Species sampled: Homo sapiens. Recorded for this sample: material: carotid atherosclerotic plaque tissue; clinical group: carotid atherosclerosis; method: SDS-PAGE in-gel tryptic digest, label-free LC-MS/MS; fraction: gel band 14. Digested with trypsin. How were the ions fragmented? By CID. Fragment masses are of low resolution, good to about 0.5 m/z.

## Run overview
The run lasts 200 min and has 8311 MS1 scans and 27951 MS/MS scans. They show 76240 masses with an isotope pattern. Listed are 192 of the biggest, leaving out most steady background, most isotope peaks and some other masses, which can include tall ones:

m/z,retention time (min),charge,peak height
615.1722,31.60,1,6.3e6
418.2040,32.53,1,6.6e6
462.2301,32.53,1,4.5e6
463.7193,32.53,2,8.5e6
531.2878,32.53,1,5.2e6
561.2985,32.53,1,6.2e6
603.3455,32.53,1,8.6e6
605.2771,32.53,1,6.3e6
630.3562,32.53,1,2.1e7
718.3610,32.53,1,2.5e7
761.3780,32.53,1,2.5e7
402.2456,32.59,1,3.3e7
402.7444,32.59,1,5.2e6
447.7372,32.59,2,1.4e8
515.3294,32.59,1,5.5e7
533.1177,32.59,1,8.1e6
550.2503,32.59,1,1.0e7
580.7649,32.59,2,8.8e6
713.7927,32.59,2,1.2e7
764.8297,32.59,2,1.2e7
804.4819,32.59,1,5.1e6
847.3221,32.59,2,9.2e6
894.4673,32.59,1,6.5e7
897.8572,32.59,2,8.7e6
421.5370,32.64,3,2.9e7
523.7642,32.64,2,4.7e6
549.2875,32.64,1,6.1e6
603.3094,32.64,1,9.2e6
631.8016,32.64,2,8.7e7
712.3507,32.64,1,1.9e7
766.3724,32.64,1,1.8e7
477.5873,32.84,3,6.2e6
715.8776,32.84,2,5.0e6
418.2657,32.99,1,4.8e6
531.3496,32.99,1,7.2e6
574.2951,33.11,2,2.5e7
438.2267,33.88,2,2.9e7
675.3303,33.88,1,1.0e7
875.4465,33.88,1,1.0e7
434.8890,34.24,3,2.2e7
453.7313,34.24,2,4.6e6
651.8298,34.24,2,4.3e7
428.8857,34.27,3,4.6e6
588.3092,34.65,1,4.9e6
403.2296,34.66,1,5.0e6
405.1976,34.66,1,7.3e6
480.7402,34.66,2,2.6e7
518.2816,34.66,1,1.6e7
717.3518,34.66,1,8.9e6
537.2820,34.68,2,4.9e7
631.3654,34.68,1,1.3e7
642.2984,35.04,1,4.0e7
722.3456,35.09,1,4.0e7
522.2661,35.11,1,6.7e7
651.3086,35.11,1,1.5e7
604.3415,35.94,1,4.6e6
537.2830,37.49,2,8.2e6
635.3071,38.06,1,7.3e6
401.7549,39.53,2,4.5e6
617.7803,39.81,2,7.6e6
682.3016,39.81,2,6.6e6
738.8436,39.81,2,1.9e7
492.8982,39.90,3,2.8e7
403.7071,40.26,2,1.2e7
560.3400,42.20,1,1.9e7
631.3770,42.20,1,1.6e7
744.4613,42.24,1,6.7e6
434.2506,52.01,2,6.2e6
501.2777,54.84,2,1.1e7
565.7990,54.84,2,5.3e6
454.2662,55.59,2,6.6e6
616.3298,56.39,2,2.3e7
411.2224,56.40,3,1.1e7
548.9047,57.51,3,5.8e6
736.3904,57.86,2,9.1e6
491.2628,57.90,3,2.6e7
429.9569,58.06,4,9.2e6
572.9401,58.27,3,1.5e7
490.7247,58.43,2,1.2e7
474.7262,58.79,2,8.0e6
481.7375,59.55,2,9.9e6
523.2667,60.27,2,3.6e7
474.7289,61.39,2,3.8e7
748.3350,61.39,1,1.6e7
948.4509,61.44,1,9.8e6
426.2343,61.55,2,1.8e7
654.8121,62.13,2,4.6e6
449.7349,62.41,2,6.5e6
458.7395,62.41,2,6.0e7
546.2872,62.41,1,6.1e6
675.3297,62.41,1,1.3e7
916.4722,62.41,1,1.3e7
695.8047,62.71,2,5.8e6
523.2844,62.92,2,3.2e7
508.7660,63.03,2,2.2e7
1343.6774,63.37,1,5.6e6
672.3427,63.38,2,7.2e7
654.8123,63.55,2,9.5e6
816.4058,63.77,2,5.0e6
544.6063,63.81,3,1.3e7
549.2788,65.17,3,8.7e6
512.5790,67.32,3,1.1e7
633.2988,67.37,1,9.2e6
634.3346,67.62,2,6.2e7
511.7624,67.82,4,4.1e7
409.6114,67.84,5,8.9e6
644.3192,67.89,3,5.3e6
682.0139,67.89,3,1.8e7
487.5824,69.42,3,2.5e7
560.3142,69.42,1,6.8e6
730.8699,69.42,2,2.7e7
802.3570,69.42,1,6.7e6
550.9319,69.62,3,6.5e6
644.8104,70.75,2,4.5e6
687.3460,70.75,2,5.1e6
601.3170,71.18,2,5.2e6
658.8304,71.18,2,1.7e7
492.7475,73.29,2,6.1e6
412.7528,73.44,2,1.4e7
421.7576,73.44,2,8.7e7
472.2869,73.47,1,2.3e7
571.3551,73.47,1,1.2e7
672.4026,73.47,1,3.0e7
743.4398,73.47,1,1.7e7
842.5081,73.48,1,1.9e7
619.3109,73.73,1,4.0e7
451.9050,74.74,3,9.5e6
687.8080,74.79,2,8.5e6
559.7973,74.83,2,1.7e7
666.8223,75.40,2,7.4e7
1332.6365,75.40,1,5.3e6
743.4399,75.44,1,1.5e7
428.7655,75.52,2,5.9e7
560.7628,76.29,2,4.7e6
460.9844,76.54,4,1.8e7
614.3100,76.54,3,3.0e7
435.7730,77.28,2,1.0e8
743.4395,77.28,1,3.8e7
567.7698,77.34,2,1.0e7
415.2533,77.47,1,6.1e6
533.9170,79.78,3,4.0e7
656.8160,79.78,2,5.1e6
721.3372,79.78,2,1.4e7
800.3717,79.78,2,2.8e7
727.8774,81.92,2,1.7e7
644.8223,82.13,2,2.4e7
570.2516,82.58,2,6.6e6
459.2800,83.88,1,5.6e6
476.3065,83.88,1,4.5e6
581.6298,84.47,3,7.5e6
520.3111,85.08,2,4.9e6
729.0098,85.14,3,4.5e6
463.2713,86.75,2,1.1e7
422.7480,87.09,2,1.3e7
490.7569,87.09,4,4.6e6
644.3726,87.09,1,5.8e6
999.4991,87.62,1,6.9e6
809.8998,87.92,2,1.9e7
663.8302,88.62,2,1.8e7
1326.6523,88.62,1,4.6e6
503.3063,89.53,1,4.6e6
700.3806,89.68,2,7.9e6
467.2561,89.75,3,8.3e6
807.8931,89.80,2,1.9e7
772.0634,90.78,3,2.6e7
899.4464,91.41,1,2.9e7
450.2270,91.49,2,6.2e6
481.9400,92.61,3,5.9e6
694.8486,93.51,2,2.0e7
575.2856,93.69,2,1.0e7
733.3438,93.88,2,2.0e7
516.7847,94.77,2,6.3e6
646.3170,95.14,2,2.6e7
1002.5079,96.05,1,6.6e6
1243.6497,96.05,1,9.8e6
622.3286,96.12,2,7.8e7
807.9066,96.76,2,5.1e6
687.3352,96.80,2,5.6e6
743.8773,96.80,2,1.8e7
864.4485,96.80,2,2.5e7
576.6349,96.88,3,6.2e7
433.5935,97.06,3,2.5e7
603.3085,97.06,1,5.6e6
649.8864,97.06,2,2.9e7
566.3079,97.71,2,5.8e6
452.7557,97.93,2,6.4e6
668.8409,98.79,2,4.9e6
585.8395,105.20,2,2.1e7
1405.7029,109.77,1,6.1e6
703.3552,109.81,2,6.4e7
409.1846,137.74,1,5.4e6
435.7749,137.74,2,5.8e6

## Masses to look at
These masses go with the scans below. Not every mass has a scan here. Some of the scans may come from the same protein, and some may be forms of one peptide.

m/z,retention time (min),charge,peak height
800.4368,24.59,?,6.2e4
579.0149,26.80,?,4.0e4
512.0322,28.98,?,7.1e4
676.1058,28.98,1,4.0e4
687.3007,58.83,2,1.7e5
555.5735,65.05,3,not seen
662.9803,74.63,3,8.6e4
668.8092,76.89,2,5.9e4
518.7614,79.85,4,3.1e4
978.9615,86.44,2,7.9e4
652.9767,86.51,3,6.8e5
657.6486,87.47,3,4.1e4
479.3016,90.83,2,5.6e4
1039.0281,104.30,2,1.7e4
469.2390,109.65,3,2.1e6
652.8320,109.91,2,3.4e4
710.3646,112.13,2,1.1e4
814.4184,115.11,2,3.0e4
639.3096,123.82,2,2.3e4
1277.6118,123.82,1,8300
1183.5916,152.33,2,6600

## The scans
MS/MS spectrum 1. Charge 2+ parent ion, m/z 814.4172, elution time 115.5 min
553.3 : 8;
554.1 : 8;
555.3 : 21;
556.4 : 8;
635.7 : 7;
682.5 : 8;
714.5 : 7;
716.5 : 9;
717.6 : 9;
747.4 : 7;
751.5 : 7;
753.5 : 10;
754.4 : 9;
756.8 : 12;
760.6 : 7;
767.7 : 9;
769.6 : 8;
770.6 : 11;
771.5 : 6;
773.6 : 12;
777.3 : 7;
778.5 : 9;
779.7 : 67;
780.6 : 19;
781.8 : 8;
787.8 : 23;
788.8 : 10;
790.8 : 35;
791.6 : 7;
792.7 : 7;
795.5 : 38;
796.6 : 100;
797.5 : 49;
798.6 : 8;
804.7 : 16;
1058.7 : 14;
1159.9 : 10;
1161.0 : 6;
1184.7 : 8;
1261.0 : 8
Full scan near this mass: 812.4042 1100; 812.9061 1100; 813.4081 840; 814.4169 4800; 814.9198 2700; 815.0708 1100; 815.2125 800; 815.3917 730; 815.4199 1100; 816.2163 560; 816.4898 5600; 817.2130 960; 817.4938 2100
ID: [Formyl]-SHDTTSNTLAQLLAK
ID confidence: 35%
Lower-ranked matches: -
Source protein: Caveolae-associated protein 3 (CAVIN3, Q969G5), if the peptide is right
Peak identities:
* 756.8 = y7
* 1058.7 = y10
* 1159.9 = y11
* 1261.0 = y12
* 1184.7 = b11
* 753.5 = b7-H2O
* 1161.0 = y11 13C

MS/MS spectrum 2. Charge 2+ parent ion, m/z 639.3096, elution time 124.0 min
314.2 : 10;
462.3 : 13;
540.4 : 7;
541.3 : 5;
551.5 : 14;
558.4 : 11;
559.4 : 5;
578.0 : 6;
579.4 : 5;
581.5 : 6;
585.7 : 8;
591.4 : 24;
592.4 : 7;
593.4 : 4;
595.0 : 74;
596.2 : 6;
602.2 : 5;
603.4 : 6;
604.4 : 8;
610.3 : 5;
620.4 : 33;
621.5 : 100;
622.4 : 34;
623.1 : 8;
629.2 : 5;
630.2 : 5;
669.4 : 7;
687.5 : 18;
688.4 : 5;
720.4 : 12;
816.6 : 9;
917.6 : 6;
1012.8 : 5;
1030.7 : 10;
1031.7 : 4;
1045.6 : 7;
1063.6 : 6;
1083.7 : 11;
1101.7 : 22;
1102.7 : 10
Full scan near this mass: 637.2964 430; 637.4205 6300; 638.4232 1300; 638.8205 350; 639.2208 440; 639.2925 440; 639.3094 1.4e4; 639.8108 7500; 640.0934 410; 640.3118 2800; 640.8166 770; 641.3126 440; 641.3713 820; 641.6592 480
ID: TIDDLEETLASA
ID confidence: 99%
Lower-ranked matches: -
Source protein: Isoform 2 of Tropomyosin beta chain (TPM2, P07951-2) (or a close relative)
Peak identities:
* 462.3 = y5
* 591.4 = y6
* 720.4 = y7
* 1063.6 = y10
* 558.4 = b5
* 687.5 = b6
* 816.6 = b7
* 917.6 = b8
* 1030.7 = b9
* 1101.7 = b10
* 1045.6 = y10-H2O
* 540.4 = b5-H2O
* 669.4 = b6-H2O
* 1083.7 = b10-H2O
* 559.4 = b5 13C
* 592.4 = y6 13C
* 688.4 = b6 13C
* 1031.7 = b9 13C
* 1102.7 = b10 13C

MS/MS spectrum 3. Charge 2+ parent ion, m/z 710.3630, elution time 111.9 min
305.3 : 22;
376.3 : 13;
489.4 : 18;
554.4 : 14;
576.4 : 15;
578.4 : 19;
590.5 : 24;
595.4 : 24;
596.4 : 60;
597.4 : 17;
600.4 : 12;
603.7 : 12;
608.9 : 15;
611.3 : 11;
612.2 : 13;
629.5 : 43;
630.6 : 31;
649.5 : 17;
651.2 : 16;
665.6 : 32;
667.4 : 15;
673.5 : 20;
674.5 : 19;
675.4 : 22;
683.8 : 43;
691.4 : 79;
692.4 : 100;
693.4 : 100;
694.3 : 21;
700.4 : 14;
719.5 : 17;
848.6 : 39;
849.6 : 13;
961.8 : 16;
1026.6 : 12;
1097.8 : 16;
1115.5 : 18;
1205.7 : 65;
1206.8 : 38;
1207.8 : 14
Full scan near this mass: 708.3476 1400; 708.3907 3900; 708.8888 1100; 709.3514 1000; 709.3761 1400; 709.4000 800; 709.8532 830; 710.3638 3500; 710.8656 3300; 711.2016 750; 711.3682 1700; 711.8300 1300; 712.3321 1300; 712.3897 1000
ID: no confident match

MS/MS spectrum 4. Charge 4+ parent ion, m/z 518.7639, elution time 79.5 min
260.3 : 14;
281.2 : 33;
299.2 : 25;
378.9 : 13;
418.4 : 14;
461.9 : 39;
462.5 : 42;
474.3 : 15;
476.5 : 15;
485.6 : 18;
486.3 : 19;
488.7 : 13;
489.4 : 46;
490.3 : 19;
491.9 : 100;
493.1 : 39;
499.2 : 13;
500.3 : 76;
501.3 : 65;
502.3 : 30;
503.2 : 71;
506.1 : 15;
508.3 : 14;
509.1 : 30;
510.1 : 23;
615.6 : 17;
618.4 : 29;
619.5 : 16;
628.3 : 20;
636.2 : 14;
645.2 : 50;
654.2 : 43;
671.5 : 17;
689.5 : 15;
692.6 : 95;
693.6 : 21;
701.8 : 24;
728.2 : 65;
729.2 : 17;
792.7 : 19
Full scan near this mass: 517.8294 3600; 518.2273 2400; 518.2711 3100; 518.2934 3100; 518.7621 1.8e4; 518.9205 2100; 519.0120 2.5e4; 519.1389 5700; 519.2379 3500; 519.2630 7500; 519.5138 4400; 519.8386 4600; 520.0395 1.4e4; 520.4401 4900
ID: LDKENALDRAEQAEAE[Methyl]QK
ID confidence: 80%
Lower-ranked matches: -
Source protein: Tropomyosin alpha-3 chain (TPM3, P06753), if the peptide is right
Peak identities:
* 418.4 = y3
* 489.4 = y4
* 618.4 = y5
* 689.5 = y6
* 509.1 = y9 2+
* 645.2 = y11 2+
* 701.8 = y12 2+
* 491.9 = y13 3+
* 615.6 = y16 3+
* 486.3 = b4
* 671.5 = b6
* 628.3 = b11 2+
* 692.6 = b12 2+
* 728.2 = b13 2+
* 792.7 = b14 2+
* 490.3 = y4 13C

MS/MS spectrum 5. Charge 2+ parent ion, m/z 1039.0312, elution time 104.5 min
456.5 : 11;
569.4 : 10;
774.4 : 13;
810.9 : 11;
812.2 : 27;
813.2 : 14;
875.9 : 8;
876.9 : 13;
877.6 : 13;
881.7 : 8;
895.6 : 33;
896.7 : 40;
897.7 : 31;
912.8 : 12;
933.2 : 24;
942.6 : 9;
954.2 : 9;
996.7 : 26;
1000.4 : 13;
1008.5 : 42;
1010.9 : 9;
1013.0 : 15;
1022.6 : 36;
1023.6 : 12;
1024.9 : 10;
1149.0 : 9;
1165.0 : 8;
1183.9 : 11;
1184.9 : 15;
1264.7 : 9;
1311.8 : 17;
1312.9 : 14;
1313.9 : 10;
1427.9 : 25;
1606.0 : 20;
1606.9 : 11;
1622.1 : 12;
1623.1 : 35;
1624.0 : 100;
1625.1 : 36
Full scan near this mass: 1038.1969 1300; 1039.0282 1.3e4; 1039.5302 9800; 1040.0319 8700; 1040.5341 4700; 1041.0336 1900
ID: LTLQPVDNSTISLQM[Oxidation]GTN[Deamidated]K
ID confidence: 20%
Lower-ranked matches: LTLQPVDNSTISLQ[Deamidated]M[Oxidation]GTNK (prob. 10%)
Source protein: Calponin-3 (CNN3, Q15417), if the peptide is right
Peak identities under the best match:
* 895.6 = y8
* 1008.5 = y9
* 1622.1 = y15
* 456.5 = b4
* 881.7 = b8
* 877.6 = y8-H2O

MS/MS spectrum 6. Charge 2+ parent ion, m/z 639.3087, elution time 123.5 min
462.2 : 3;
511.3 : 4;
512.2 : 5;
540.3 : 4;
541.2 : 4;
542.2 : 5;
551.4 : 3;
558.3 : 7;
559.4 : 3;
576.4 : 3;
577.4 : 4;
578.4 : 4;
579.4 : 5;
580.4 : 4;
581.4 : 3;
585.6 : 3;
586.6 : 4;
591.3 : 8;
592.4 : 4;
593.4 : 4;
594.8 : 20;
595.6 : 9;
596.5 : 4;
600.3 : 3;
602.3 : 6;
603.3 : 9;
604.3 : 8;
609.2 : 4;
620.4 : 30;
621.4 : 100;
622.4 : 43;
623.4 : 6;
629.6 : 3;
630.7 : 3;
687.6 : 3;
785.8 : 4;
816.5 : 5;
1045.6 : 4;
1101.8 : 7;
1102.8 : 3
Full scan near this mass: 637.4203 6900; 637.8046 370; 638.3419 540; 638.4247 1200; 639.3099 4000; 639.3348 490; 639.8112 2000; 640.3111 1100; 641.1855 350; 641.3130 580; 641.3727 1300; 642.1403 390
The same precursor as scan 2 and at about the same time. Shared peaks include that scan's b5, b6, b7, y5 and y6.
ID: TIDDLEETLASA
ID confidence: 85%
Lower-ranked matches: -
Source protein: Isoform 2 of Tropomyosin beta chain (TPM2, P07951-2) (or a close relative)
Peak identities:
* 462.2 = y5
* 591.3 = y6
* 558.3 = b5
* 687.6 = b6
* 816.5 = b7
* 1045.6 = y10-H2O
* 540.3 = b5-H2O
* 592.4 = y6 13C

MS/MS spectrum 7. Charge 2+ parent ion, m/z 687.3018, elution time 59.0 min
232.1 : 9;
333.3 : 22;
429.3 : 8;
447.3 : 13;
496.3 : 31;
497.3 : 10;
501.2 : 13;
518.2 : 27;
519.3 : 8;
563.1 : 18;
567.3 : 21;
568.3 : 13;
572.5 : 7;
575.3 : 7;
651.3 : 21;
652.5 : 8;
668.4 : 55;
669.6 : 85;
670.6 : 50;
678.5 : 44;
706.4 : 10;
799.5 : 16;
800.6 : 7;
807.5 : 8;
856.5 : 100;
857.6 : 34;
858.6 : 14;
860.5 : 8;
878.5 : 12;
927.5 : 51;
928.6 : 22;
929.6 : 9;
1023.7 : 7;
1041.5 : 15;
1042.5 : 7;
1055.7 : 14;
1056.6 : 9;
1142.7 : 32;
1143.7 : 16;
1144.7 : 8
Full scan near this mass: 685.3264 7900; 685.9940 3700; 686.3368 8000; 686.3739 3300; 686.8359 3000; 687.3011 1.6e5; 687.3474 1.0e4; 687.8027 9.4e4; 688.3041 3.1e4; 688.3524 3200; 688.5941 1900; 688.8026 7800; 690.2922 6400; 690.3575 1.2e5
ID: C[Carbamidomethyl]ASQAGMTAYGTR
ID confidence: 99%
Lower-ranked matches: -
Source protein: Calponin-3 (CNN3, Q15417)
Peak identities:
* 333.3 = y3
* 496.3 = y4
* 567.3 = y5
* 668.4 = y6
* 799.5 = y7
* 856.5 = y8
* 927.5 = y9
* 1055.7 = y10
* 1142.7 = y11
* 232.1 = b2
* 447.3 = b4
* 518.2 = b5
* 575.3 = b6
* 706.4 = b7
* 807.5 = b8
* 878.5 = b9
* 1041.5 = b10
* 651.3 = y6-NH3
* 563.1 = y11-H2O 2+
* 429.3 = b4-H2O
* 501.2 = b5-NH3
* 860.5 = b9-H2O
* 678.5 = parent-H2O 2+
* 497.3 = y4 13C
* 519.3 = b5 13C
* 652.5 = y6-NH3 13C
* 800.6 = y7 13C
* 857.6 = y8 13C
* 928.6 = y9 13C
* 1042.5 = b10 13C
* 1056.6 = y10 13C
* 1143.7 = y11 13C

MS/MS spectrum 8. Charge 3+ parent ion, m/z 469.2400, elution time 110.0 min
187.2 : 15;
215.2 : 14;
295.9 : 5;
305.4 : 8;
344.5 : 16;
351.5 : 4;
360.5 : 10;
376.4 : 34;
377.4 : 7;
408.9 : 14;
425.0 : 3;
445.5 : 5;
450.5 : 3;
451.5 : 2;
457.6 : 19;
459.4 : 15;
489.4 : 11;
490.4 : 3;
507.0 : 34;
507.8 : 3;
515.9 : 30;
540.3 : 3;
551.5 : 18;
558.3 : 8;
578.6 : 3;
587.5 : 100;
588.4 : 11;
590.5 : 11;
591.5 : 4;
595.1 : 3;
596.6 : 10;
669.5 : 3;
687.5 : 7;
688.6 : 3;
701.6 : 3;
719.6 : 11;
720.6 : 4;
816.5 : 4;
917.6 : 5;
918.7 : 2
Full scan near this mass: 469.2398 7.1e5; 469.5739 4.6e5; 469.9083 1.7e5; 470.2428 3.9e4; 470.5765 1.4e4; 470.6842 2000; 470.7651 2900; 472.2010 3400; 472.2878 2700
Compared with scan 2, the neutral mass is about 128.09 Da heavier. Recurring here: scan 2's b5, b6, b7 and b8. Moved by the same mass: that scan's y5 to 590.5 (y6 here), y6 to 719.6 (y7 here).
ID: TIDDLEETLASAK
ID confidence: 99%
Lower-ranked matches: -
Source protein: Isoform 2 of Tropomyosin beta chain (TPM2, P07951-2) (or a close relative)
Peak identities:
* 305.4 = y3
* 376.4 = y4
* 489.4 = y5
* 590.5 = y6
* 295.9 = y6 2+
* 719.6 = y7
* 360.5 = y7 2+
* 425.0 = y8 2+
* 596.6 = y11 2+
* 215.2 = b2
* 445.5 = b4
* 558.3 = b5
* 687.5 = b6
* 344.5 = b6 2+
* 816.5 = b7
* 408.9 = b7 2+
* 917.6 = b8
* 459.4 = b8 2+
* 515.9 = b9 2+
* 551.5 = b10 2+
* 595.1 = b11 2+
* 701.6 = y7-H2O
* 587.5 = y11-H2O 2+
* 540.3 = b5-H2O
* 669.5 = b6-H2O
* 450.5 = b8-H2O 2+
* 507.0 = b9-H2O 2+
* 187.2 = a2
* 377.4 = y4 13C
* 490.4 = y5 13C
* 591.5 = y6 13C
* 688.6 = b6 13C
* 720.6 = y7 13C
* 918.7 = b8 13C

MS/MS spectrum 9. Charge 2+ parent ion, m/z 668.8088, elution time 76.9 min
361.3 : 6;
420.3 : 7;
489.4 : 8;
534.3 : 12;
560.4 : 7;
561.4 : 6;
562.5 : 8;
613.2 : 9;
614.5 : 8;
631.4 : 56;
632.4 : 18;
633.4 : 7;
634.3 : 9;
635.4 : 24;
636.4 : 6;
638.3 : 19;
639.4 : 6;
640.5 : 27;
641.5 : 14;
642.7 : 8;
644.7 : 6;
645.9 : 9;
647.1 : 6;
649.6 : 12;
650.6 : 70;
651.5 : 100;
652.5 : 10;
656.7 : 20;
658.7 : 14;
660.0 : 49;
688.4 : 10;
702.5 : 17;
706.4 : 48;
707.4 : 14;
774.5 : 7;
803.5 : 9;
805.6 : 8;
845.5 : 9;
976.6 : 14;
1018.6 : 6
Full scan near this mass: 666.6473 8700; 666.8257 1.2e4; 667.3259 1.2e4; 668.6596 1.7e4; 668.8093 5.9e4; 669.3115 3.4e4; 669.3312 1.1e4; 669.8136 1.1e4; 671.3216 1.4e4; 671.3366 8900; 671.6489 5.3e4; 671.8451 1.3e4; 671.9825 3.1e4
ID: [Formyl]-QGFGNVATNTDGK
ID confidence: 90%
Lower-ranked matches: -
Source protein: Fibrinogen beta chain (FGB, P02675)
Peak identities:
* 420.3 = y4
* 534.3 = y5
* 635.4 = y6
* 706.4 = y7
* 805.6 = y8
* 976.6 = y10
* 562.5 = y11 2+
* 361.3 = b3
* 631.4 = b6
* 702.5 = b7
* 803.5 = b8
* 1018.6 = b10
* 688.4 = y7-H2O
* 660.0 = parent-H2O 2+
* 632.4 = b6 13C
* 636.4 = y6 13C
* 707.4 = y7 13C

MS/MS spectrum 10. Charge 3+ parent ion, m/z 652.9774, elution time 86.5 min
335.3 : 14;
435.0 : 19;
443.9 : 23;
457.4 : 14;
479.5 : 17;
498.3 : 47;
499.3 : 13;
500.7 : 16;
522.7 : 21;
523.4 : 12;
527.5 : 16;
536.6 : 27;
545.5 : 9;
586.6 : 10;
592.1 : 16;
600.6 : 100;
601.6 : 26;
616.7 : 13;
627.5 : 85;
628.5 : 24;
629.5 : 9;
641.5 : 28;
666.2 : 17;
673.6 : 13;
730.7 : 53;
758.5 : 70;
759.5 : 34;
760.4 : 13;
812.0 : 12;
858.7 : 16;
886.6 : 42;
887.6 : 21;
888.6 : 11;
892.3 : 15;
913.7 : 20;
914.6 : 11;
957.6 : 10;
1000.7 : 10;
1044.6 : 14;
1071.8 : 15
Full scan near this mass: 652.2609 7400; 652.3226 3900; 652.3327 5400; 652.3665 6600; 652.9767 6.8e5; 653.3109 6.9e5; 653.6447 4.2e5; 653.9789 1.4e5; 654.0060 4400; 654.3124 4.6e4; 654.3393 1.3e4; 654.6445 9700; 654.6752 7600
ID: IQKLESDVSAQMEYC[Carbamidomethyl]R
ID confidence: 99%
Lower-ranked matches: -
Source protein: Fibrinogen beta chain (FGB, P02675)
Peak identities:
* 335.3 = y2
* 498.3 = y3
* 627.5 = y4
* 758.5 = y5
* 886.6 = y6
* 443.9 = y6 2+
* 957.6 = y7
* 479.5 = y7 2+
* 1044.6 = y8
* 673.6 = y11 2+
* 858.7 = y14 2+
* 913.7 = b8
* 457.4 = b8 2+
* 1000.7 = b9
* 1071.8 = b10
* 536.6 = b10 2+
* 600.6 = b11 2+
* 666.2 = b12 2+
* 730.7 = b13 2+
* 812.0 = b14 2+
* 892.3 = b15 2+
* 527.5 = b10-H2O 2+
* 499.3 = y3 13C
* 628.5 = y4 13C
* 759.5 = y5 13C
* 887.6 = y6 13C
* 914.6 = b8 13C

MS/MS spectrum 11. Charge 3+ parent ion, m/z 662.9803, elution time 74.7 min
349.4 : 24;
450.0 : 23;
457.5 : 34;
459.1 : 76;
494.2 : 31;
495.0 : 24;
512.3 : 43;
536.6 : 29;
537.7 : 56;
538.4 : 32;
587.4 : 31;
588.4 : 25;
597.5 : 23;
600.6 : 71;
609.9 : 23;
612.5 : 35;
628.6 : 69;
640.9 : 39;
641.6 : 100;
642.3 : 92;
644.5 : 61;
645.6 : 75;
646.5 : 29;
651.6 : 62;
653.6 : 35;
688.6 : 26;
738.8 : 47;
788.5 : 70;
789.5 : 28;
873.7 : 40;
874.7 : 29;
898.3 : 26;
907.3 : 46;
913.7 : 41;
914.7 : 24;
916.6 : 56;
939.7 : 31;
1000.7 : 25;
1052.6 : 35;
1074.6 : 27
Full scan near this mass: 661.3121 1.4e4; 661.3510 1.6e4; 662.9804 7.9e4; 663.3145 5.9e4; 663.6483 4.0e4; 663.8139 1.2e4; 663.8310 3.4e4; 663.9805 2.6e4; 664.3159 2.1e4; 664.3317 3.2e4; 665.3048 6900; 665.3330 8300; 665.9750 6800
Against scan 10, the neutral mass is about 30.01 Da heavier. Shared peaks include that scan's b8, b8 2+, b9, b10 2+ and b11 2+. Moved by the same mass, divided by the ion's charge: that scan's b15 2+ to 907.3, y5 to 788.5, y6 to 916.6, y8 to 1074.6, y11 2+ to 688.6.
ID: IQKLESDVSAQM[Oxidation]EYC[Propionamide]R
ID confidence: 85%
Lower-ranked matches: -
Source protein: Fibrinogen beta chain (FGB, P02675)
Peak identities:
* 349.4 = y2
* 512.3 = y3
* 641.6 = y4
* 788.5 = y5
* 916.6 = y6
* 1074.6 = y8
* 537.7 = y8 2+
* 587.4 = y9 2+
* 688.6 = y11 2+
* 873.7 = y14 2+
* 612.5 = b5
* 913.7 = b8
* 457.5 = b8 2+
* 1000.7 = b9
* 536.6 = b10 2+
* 600.6 = b11 2+
* 738.8 = b13 2+
* 907.3 = b15 2+
* 898.3 = b15-H2O 2+ or y6-H2O
* 789.5 = y5 13C
* 914.7 = b8 13C

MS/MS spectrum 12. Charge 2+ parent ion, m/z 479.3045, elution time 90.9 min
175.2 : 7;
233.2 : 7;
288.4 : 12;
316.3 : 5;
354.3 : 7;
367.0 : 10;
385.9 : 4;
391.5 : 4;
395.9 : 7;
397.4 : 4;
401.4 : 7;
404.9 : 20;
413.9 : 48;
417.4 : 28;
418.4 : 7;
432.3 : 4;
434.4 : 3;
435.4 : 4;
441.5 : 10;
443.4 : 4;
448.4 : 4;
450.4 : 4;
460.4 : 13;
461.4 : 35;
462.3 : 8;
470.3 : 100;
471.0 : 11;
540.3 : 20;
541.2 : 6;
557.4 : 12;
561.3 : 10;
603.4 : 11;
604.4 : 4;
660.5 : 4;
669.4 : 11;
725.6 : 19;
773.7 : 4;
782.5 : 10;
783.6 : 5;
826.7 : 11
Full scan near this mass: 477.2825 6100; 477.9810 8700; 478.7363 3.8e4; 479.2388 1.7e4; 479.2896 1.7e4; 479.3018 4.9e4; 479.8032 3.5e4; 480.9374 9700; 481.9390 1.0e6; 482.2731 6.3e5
ID: LGLIC[Carbamidomethyl]LLR
ID confidence: 25%
Lower-ranked matches: LGLIC[Carbamidomethyl]LIR (prob. 25%); SSLIRKPR with an M+1 precursor (prob. 20%)
Source protein: Paired immunoglobulin-like type 2 receptor alpha (PILRA, Q9UKJ1) (or a close relative), if the peptide is right
Peak identities under the best match:
* 175.2 = y1
* 288.4 = y2
* 401.4 = y3
* 561.3 = y4
* 397.4 = b4
* 557.4 = b5
* 783.6 = b7
* 470.3 = parent-H2O 2+

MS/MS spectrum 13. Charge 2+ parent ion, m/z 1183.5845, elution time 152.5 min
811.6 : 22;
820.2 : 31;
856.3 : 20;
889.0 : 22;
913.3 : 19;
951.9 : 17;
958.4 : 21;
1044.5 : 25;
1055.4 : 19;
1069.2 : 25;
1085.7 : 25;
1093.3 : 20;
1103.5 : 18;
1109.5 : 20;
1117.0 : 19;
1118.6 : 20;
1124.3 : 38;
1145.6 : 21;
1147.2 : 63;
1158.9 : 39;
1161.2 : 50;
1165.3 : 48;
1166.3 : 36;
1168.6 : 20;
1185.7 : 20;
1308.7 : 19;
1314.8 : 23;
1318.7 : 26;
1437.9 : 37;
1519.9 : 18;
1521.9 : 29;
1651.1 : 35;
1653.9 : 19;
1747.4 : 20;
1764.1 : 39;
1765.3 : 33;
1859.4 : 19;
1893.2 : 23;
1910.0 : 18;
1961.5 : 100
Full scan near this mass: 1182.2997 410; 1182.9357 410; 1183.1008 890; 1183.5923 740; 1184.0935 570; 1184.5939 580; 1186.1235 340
ID: unknown

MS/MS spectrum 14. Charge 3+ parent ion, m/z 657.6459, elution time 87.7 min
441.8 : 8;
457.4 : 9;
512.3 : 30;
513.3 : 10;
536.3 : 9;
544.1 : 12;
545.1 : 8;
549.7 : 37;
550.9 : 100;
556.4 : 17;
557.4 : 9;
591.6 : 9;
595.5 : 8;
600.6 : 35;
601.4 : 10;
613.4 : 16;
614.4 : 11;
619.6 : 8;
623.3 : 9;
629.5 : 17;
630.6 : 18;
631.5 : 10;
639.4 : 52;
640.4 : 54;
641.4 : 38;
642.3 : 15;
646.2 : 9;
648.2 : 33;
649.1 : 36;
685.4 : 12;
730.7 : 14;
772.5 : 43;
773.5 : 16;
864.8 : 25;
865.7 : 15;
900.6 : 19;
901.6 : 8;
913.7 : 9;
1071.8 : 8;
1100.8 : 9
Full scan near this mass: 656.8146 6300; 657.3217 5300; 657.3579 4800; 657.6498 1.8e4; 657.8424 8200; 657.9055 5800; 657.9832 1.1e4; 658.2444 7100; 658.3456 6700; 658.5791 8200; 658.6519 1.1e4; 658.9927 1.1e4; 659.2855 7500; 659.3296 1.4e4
ID: IQKLESDVSAQMEYC[Propionamide]R
ID confidence: 40%
Lower-ranked matches: -
Source protein: Fibrinogen beta chain (FGB, P02675), if the peptide is right
Peak identities:
* 512.3 = y3
* 772.5 = y5
* 900.6 = y6
* 913.7 = b8
* 457.4 = b8 2+
* 1071.8 = b10
* 536.3 = b10 2+
* 600.6 = b11 2+
* 730.7 = b13 2+
* 623.3 = y4-H2O
* 441.8 = y6-H2O 2+
* 595.5 = b5-NH3
* 591.6 = b11-H2O 2+
* 513.3 = y3 13C
* 773.5 = y5 13C
* 901.6 = y6 13C

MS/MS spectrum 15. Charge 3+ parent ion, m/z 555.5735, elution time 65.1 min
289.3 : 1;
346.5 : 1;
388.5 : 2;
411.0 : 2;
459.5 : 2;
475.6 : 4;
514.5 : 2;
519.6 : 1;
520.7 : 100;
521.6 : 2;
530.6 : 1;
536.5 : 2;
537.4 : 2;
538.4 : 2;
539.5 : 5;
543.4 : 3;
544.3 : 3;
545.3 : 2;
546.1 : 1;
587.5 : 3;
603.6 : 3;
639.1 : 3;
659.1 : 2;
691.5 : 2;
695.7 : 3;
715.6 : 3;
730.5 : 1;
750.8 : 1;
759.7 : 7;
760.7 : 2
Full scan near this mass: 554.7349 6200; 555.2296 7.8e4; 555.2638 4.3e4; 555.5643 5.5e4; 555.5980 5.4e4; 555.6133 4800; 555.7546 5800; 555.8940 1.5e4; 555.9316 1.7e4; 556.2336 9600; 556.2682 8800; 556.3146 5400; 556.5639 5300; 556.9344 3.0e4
ID: LDPSSSEEESDEIVE
ID confidence: 60%
Lower-ranked matches: -
Source protein: Calcium-dependent secretion activator 1 (CADPS, Q9ULU8), if the peptide is right
Peak identities: none

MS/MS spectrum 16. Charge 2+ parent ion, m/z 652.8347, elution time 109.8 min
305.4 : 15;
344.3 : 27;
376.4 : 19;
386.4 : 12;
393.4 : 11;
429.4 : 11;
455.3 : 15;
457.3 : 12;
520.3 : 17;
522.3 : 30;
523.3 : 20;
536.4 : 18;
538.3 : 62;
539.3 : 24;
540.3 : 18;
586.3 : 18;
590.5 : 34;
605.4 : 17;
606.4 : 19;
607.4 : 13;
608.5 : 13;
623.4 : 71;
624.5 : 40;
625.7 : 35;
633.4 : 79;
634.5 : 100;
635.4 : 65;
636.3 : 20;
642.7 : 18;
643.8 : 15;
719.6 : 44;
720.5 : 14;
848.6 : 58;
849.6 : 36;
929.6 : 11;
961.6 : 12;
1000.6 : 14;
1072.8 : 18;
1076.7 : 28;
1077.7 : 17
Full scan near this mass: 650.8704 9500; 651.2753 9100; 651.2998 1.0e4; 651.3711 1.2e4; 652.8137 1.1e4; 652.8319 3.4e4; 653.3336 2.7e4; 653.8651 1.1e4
Compared with scan 8, the neutral mass is about 101.04 Da lighter. The peaks in common include scan 8's y3, y4, y6 and y7. Moved by the same mass: scan 8's b4 to 344.3 (b3 here), b5 to 457.3 (b4 here), b6 to 586.3 (b5 here).
ID: IDDLEETLASAK
ID confidence: 99%
Lower-ranked matches: -
Source protein: Isoform 2 of Tropomyosin beta chain (TPM2, P07951-2) (or a close relative)
Peak identities:
* 305.4 = y3
* 376.4 = y4
* 590.5 = y6
* 719.6 = y7
* 848.6 = y8
* 961.6 = y9
* 1076.7 = y10
* 344.3 = b3
* 457.3 = b4
* 586.3 = b5
* 929.6 = b8
* 1000.6 = b9
* 429.4 = a4
* 720.5 = y7 13C
* 849.6 = y8 13C
* 1077.7 = y10 13C

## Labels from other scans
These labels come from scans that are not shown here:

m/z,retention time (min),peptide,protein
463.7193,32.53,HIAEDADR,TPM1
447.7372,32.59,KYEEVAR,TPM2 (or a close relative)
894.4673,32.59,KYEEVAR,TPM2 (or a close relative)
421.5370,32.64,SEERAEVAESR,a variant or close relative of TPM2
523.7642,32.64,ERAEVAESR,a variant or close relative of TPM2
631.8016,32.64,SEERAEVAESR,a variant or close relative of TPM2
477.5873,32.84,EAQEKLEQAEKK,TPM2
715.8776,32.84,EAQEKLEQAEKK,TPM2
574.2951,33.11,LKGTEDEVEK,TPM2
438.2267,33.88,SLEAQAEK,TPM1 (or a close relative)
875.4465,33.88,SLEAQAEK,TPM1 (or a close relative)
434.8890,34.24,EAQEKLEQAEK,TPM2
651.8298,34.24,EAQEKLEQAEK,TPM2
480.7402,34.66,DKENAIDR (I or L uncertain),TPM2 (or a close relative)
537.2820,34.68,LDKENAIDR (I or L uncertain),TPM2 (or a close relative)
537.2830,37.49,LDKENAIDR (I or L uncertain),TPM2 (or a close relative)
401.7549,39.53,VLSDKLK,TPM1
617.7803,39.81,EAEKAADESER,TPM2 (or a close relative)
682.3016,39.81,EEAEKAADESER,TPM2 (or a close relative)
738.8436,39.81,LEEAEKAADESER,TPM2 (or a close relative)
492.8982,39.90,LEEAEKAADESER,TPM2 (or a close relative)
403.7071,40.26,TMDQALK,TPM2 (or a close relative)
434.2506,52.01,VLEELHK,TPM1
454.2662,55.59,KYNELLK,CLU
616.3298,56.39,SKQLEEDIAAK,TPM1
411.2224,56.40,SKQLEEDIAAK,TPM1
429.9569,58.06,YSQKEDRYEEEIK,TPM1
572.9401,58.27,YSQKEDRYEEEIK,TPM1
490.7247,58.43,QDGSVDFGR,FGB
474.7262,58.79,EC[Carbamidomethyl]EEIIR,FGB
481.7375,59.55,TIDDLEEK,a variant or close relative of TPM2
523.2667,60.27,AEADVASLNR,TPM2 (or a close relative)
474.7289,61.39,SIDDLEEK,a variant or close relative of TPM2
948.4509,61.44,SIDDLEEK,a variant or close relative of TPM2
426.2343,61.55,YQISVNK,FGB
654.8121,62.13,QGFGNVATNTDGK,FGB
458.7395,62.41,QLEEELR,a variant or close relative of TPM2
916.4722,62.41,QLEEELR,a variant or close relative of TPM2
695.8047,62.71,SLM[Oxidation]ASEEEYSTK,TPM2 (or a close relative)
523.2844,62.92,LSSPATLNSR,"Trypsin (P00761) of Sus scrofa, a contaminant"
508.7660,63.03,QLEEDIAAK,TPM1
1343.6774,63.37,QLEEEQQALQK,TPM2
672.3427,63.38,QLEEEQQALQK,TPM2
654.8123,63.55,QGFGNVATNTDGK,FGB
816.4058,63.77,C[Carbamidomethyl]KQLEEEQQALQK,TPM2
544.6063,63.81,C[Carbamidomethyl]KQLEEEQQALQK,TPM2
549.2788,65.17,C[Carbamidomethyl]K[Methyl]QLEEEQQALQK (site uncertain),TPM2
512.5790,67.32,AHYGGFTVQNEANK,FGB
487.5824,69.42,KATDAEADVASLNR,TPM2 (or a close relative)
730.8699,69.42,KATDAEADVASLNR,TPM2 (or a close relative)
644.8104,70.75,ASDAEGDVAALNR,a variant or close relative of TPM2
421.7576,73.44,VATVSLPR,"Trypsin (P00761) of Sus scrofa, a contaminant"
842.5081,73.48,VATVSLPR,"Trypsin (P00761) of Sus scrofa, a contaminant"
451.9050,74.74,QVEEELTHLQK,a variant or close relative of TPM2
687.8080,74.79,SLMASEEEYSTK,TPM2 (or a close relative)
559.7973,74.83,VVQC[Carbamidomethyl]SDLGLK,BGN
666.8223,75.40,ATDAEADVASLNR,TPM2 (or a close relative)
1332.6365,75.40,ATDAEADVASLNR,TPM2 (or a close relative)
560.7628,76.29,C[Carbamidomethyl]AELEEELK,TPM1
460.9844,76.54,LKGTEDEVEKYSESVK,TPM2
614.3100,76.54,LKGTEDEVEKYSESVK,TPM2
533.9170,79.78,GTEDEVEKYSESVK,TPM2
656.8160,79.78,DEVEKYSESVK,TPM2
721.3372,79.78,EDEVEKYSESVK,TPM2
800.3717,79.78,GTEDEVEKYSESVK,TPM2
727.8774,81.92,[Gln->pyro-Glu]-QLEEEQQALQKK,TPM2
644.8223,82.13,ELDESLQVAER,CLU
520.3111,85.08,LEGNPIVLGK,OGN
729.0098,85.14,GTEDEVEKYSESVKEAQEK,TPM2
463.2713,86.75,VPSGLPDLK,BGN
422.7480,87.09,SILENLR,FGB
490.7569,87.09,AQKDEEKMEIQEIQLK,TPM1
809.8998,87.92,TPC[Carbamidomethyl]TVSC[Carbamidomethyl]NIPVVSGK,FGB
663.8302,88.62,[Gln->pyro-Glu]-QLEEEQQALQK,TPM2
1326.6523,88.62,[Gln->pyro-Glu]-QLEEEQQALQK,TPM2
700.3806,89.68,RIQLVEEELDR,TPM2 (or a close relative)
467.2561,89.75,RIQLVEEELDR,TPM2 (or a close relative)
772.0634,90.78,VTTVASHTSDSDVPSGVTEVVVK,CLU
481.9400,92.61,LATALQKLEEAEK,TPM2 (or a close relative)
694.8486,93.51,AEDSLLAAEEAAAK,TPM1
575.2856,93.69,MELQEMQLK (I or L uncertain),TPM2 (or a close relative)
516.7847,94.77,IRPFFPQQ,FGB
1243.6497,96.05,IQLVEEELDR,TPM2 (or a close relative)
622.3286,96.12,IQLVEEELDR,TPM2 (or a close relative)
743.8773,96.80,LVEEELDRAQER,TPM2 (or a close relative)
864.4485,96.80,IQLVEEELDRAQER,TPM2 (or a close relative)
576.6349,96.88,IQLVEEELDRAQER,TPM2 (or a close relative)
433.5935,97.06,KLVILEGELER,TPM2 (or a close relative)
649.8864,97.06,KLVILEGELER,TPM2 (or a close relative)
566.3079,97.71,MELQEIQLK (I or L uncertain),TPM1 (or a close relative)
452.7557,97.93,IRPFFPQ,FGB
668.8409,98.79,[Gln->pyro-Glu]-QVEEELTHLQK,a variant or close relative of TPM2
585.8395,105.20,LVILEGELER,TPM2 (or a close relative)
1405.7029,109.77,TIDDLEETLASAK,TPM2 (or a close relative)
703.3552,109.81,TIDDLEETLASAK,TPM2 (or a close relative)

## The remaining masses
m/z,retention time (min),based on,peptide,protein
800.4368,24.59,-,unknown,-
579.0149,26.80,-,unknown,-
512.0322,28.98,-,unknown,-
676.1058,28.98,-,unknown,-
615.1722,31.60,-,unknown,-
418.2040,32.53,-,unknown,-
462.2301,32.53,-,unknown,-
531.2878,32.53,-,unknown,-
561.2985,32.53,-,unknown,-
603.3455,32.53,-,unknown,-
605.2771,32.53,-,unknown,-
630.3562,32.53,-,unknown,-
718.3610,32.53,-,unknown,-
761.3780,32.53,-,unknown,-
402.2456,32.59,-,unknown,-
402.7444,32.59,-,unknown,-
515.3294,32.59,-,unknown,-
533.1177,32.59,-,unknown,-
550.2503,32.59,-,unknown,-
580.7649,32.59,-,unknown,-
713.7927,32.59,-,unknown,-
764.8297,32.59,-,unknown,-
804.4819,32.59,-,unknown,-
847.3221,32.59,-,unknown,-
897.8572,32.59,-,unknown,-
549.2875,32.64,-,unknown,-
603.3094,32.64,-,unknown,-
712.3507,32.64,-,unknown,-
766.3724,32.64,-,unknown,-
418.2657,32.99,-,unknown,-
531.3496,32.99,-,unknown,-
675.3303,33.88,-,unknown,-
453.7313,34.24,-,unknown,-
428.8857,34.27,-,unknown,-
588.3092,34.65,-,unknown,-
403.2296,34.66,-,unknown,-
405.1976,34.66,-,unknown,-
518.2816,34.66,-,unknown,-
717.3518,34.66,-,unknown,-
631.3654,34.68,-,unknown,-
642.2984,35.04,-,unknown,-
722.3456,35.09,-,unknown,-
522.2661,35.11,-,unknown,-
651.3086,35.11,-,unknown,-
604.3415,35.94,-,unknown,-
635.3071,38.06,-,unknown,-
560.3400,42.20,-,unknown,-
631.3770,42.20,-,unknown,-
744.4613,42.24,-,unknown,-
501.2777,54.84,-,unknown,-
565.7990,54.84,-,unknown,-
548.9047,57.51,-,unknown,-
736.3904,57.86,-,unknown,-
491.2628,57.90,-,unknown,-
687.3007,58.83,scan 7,C[Carbamidomethyl]ASQAGMTAYGTR,CNN3
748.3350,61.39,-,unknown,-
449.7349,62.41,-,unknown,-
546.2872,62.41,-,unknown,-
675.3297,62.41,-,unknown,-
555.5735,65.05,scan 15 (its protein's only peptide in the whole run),LDPSSSEEESDEIVE (uncertain),"CADPS, if the peptide is right (rests on one peptide)"
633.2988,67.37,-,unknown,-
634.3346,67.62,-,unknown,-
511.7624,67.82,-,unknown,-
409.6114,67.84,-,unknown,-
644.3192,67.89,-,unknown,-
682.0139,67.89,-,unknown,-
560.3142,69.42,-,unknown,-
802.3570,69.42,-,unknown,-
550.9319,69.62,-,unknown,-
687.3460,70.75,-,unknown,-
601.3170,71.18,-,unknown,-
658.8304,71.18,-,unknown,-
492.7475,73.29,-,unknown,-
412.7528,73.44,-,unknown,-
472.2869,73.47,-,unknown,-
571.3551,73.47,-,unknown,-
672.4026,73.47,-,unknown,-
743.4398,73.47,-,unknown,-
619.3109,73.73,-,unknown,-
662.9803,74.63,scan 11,IQKLESDVSAQM[Oxidation]EYC[Propionamide]R,FGB
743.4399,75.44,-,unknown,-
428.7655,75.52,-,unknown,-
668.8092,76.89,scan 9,[Formyl]-QGFGNVATNTDGK,FGB
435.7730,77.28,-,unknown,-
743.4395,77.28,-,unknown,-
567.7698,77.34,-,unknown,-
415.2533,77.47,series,"likely an ethoxylated polymer, one of a series with steps of C2H4O",-
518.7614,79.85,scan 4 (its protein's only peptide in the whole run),LDKENALDRAEQAEAE[Methyl]QK (uncertain),"TPM3, if the peptide is right (rests on one peptide)"
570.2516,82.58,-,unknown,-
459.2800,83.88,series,"likely an ethoxylated polymer, one of a series with steps of C2H4O",-
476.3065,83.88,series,"likely an ethoxylated polymer, one of a series with steps of C2H4O",-
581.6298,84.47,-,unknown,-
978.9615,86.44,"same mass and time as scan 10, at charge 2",IQKLESDVSAQMEYC[Carbamidomethyl]R,FGB
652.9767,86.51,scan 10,IQKLESDVSAQMEYC[Carbamidomethyl]R,FGB
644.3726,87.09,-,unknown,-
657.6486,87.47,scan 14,IQKLESDVSAQMEYC[Propionamide]R (only a guess),"FGB, if the peptide is right"
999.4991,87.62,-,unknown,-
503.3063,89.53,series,"likely an ethoxylated polymer, one of a series with steps of C2H4O",-
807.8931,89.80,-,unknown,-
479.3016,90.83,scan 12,LGLIC[Carbamidomethyl]LLR (only a guess),"PILRA (or a close relative), if the peptide is right"
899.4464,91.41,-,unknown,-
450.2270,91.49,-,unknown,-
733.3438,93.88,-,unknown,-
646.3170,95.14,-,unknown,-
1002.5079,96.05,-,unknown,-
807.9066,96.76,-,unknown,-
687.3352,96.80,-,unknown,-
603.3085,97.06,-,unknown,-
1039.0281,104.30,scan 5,LTLQPVDNSTISLQM[Oxidation]GTN[Deamidated]K (only a guess),"CNN3, if the peptide is right"
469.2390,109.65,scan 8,TIDDLEETLASAK,TPM2 (or a close relative)
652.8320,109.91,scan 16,IDDLEETLASAK,TPM2 (or a close relative)
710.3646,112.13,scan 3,unknown,-
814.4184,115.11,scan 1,[Formyl]-SHDTTSNTLAQLLAK (only a guess),"CAVIN3, if the peptide is right"
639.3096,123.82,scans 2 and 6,TIDDLEETLASA,TPM2 (or a close relative)
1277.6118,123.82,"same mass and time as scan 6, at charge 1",TIDDLEETLASA,TPM2 (or a close relative)
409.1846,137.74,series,"likely an ethoxylated polymer, one of a series with steps of C2H4O",-
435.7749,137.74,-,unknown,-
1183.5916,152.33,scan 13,unknown,-

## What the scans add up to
- Scans 2, 6, 8 and 16: 3 peptides of Isoform 2 of Tropomyosin beta chain (TPM2, P07951-2). These scans cover residues 252-264 of its 284 residues. Each could also come from a close relative.
- Scans 9, 10 and 11: 2 peptides of Fibrinogen beta chain (FGB, P02675). These scans cover residues 209-224 and 301-313 of its 491 residues. Scan 14 may belong here too.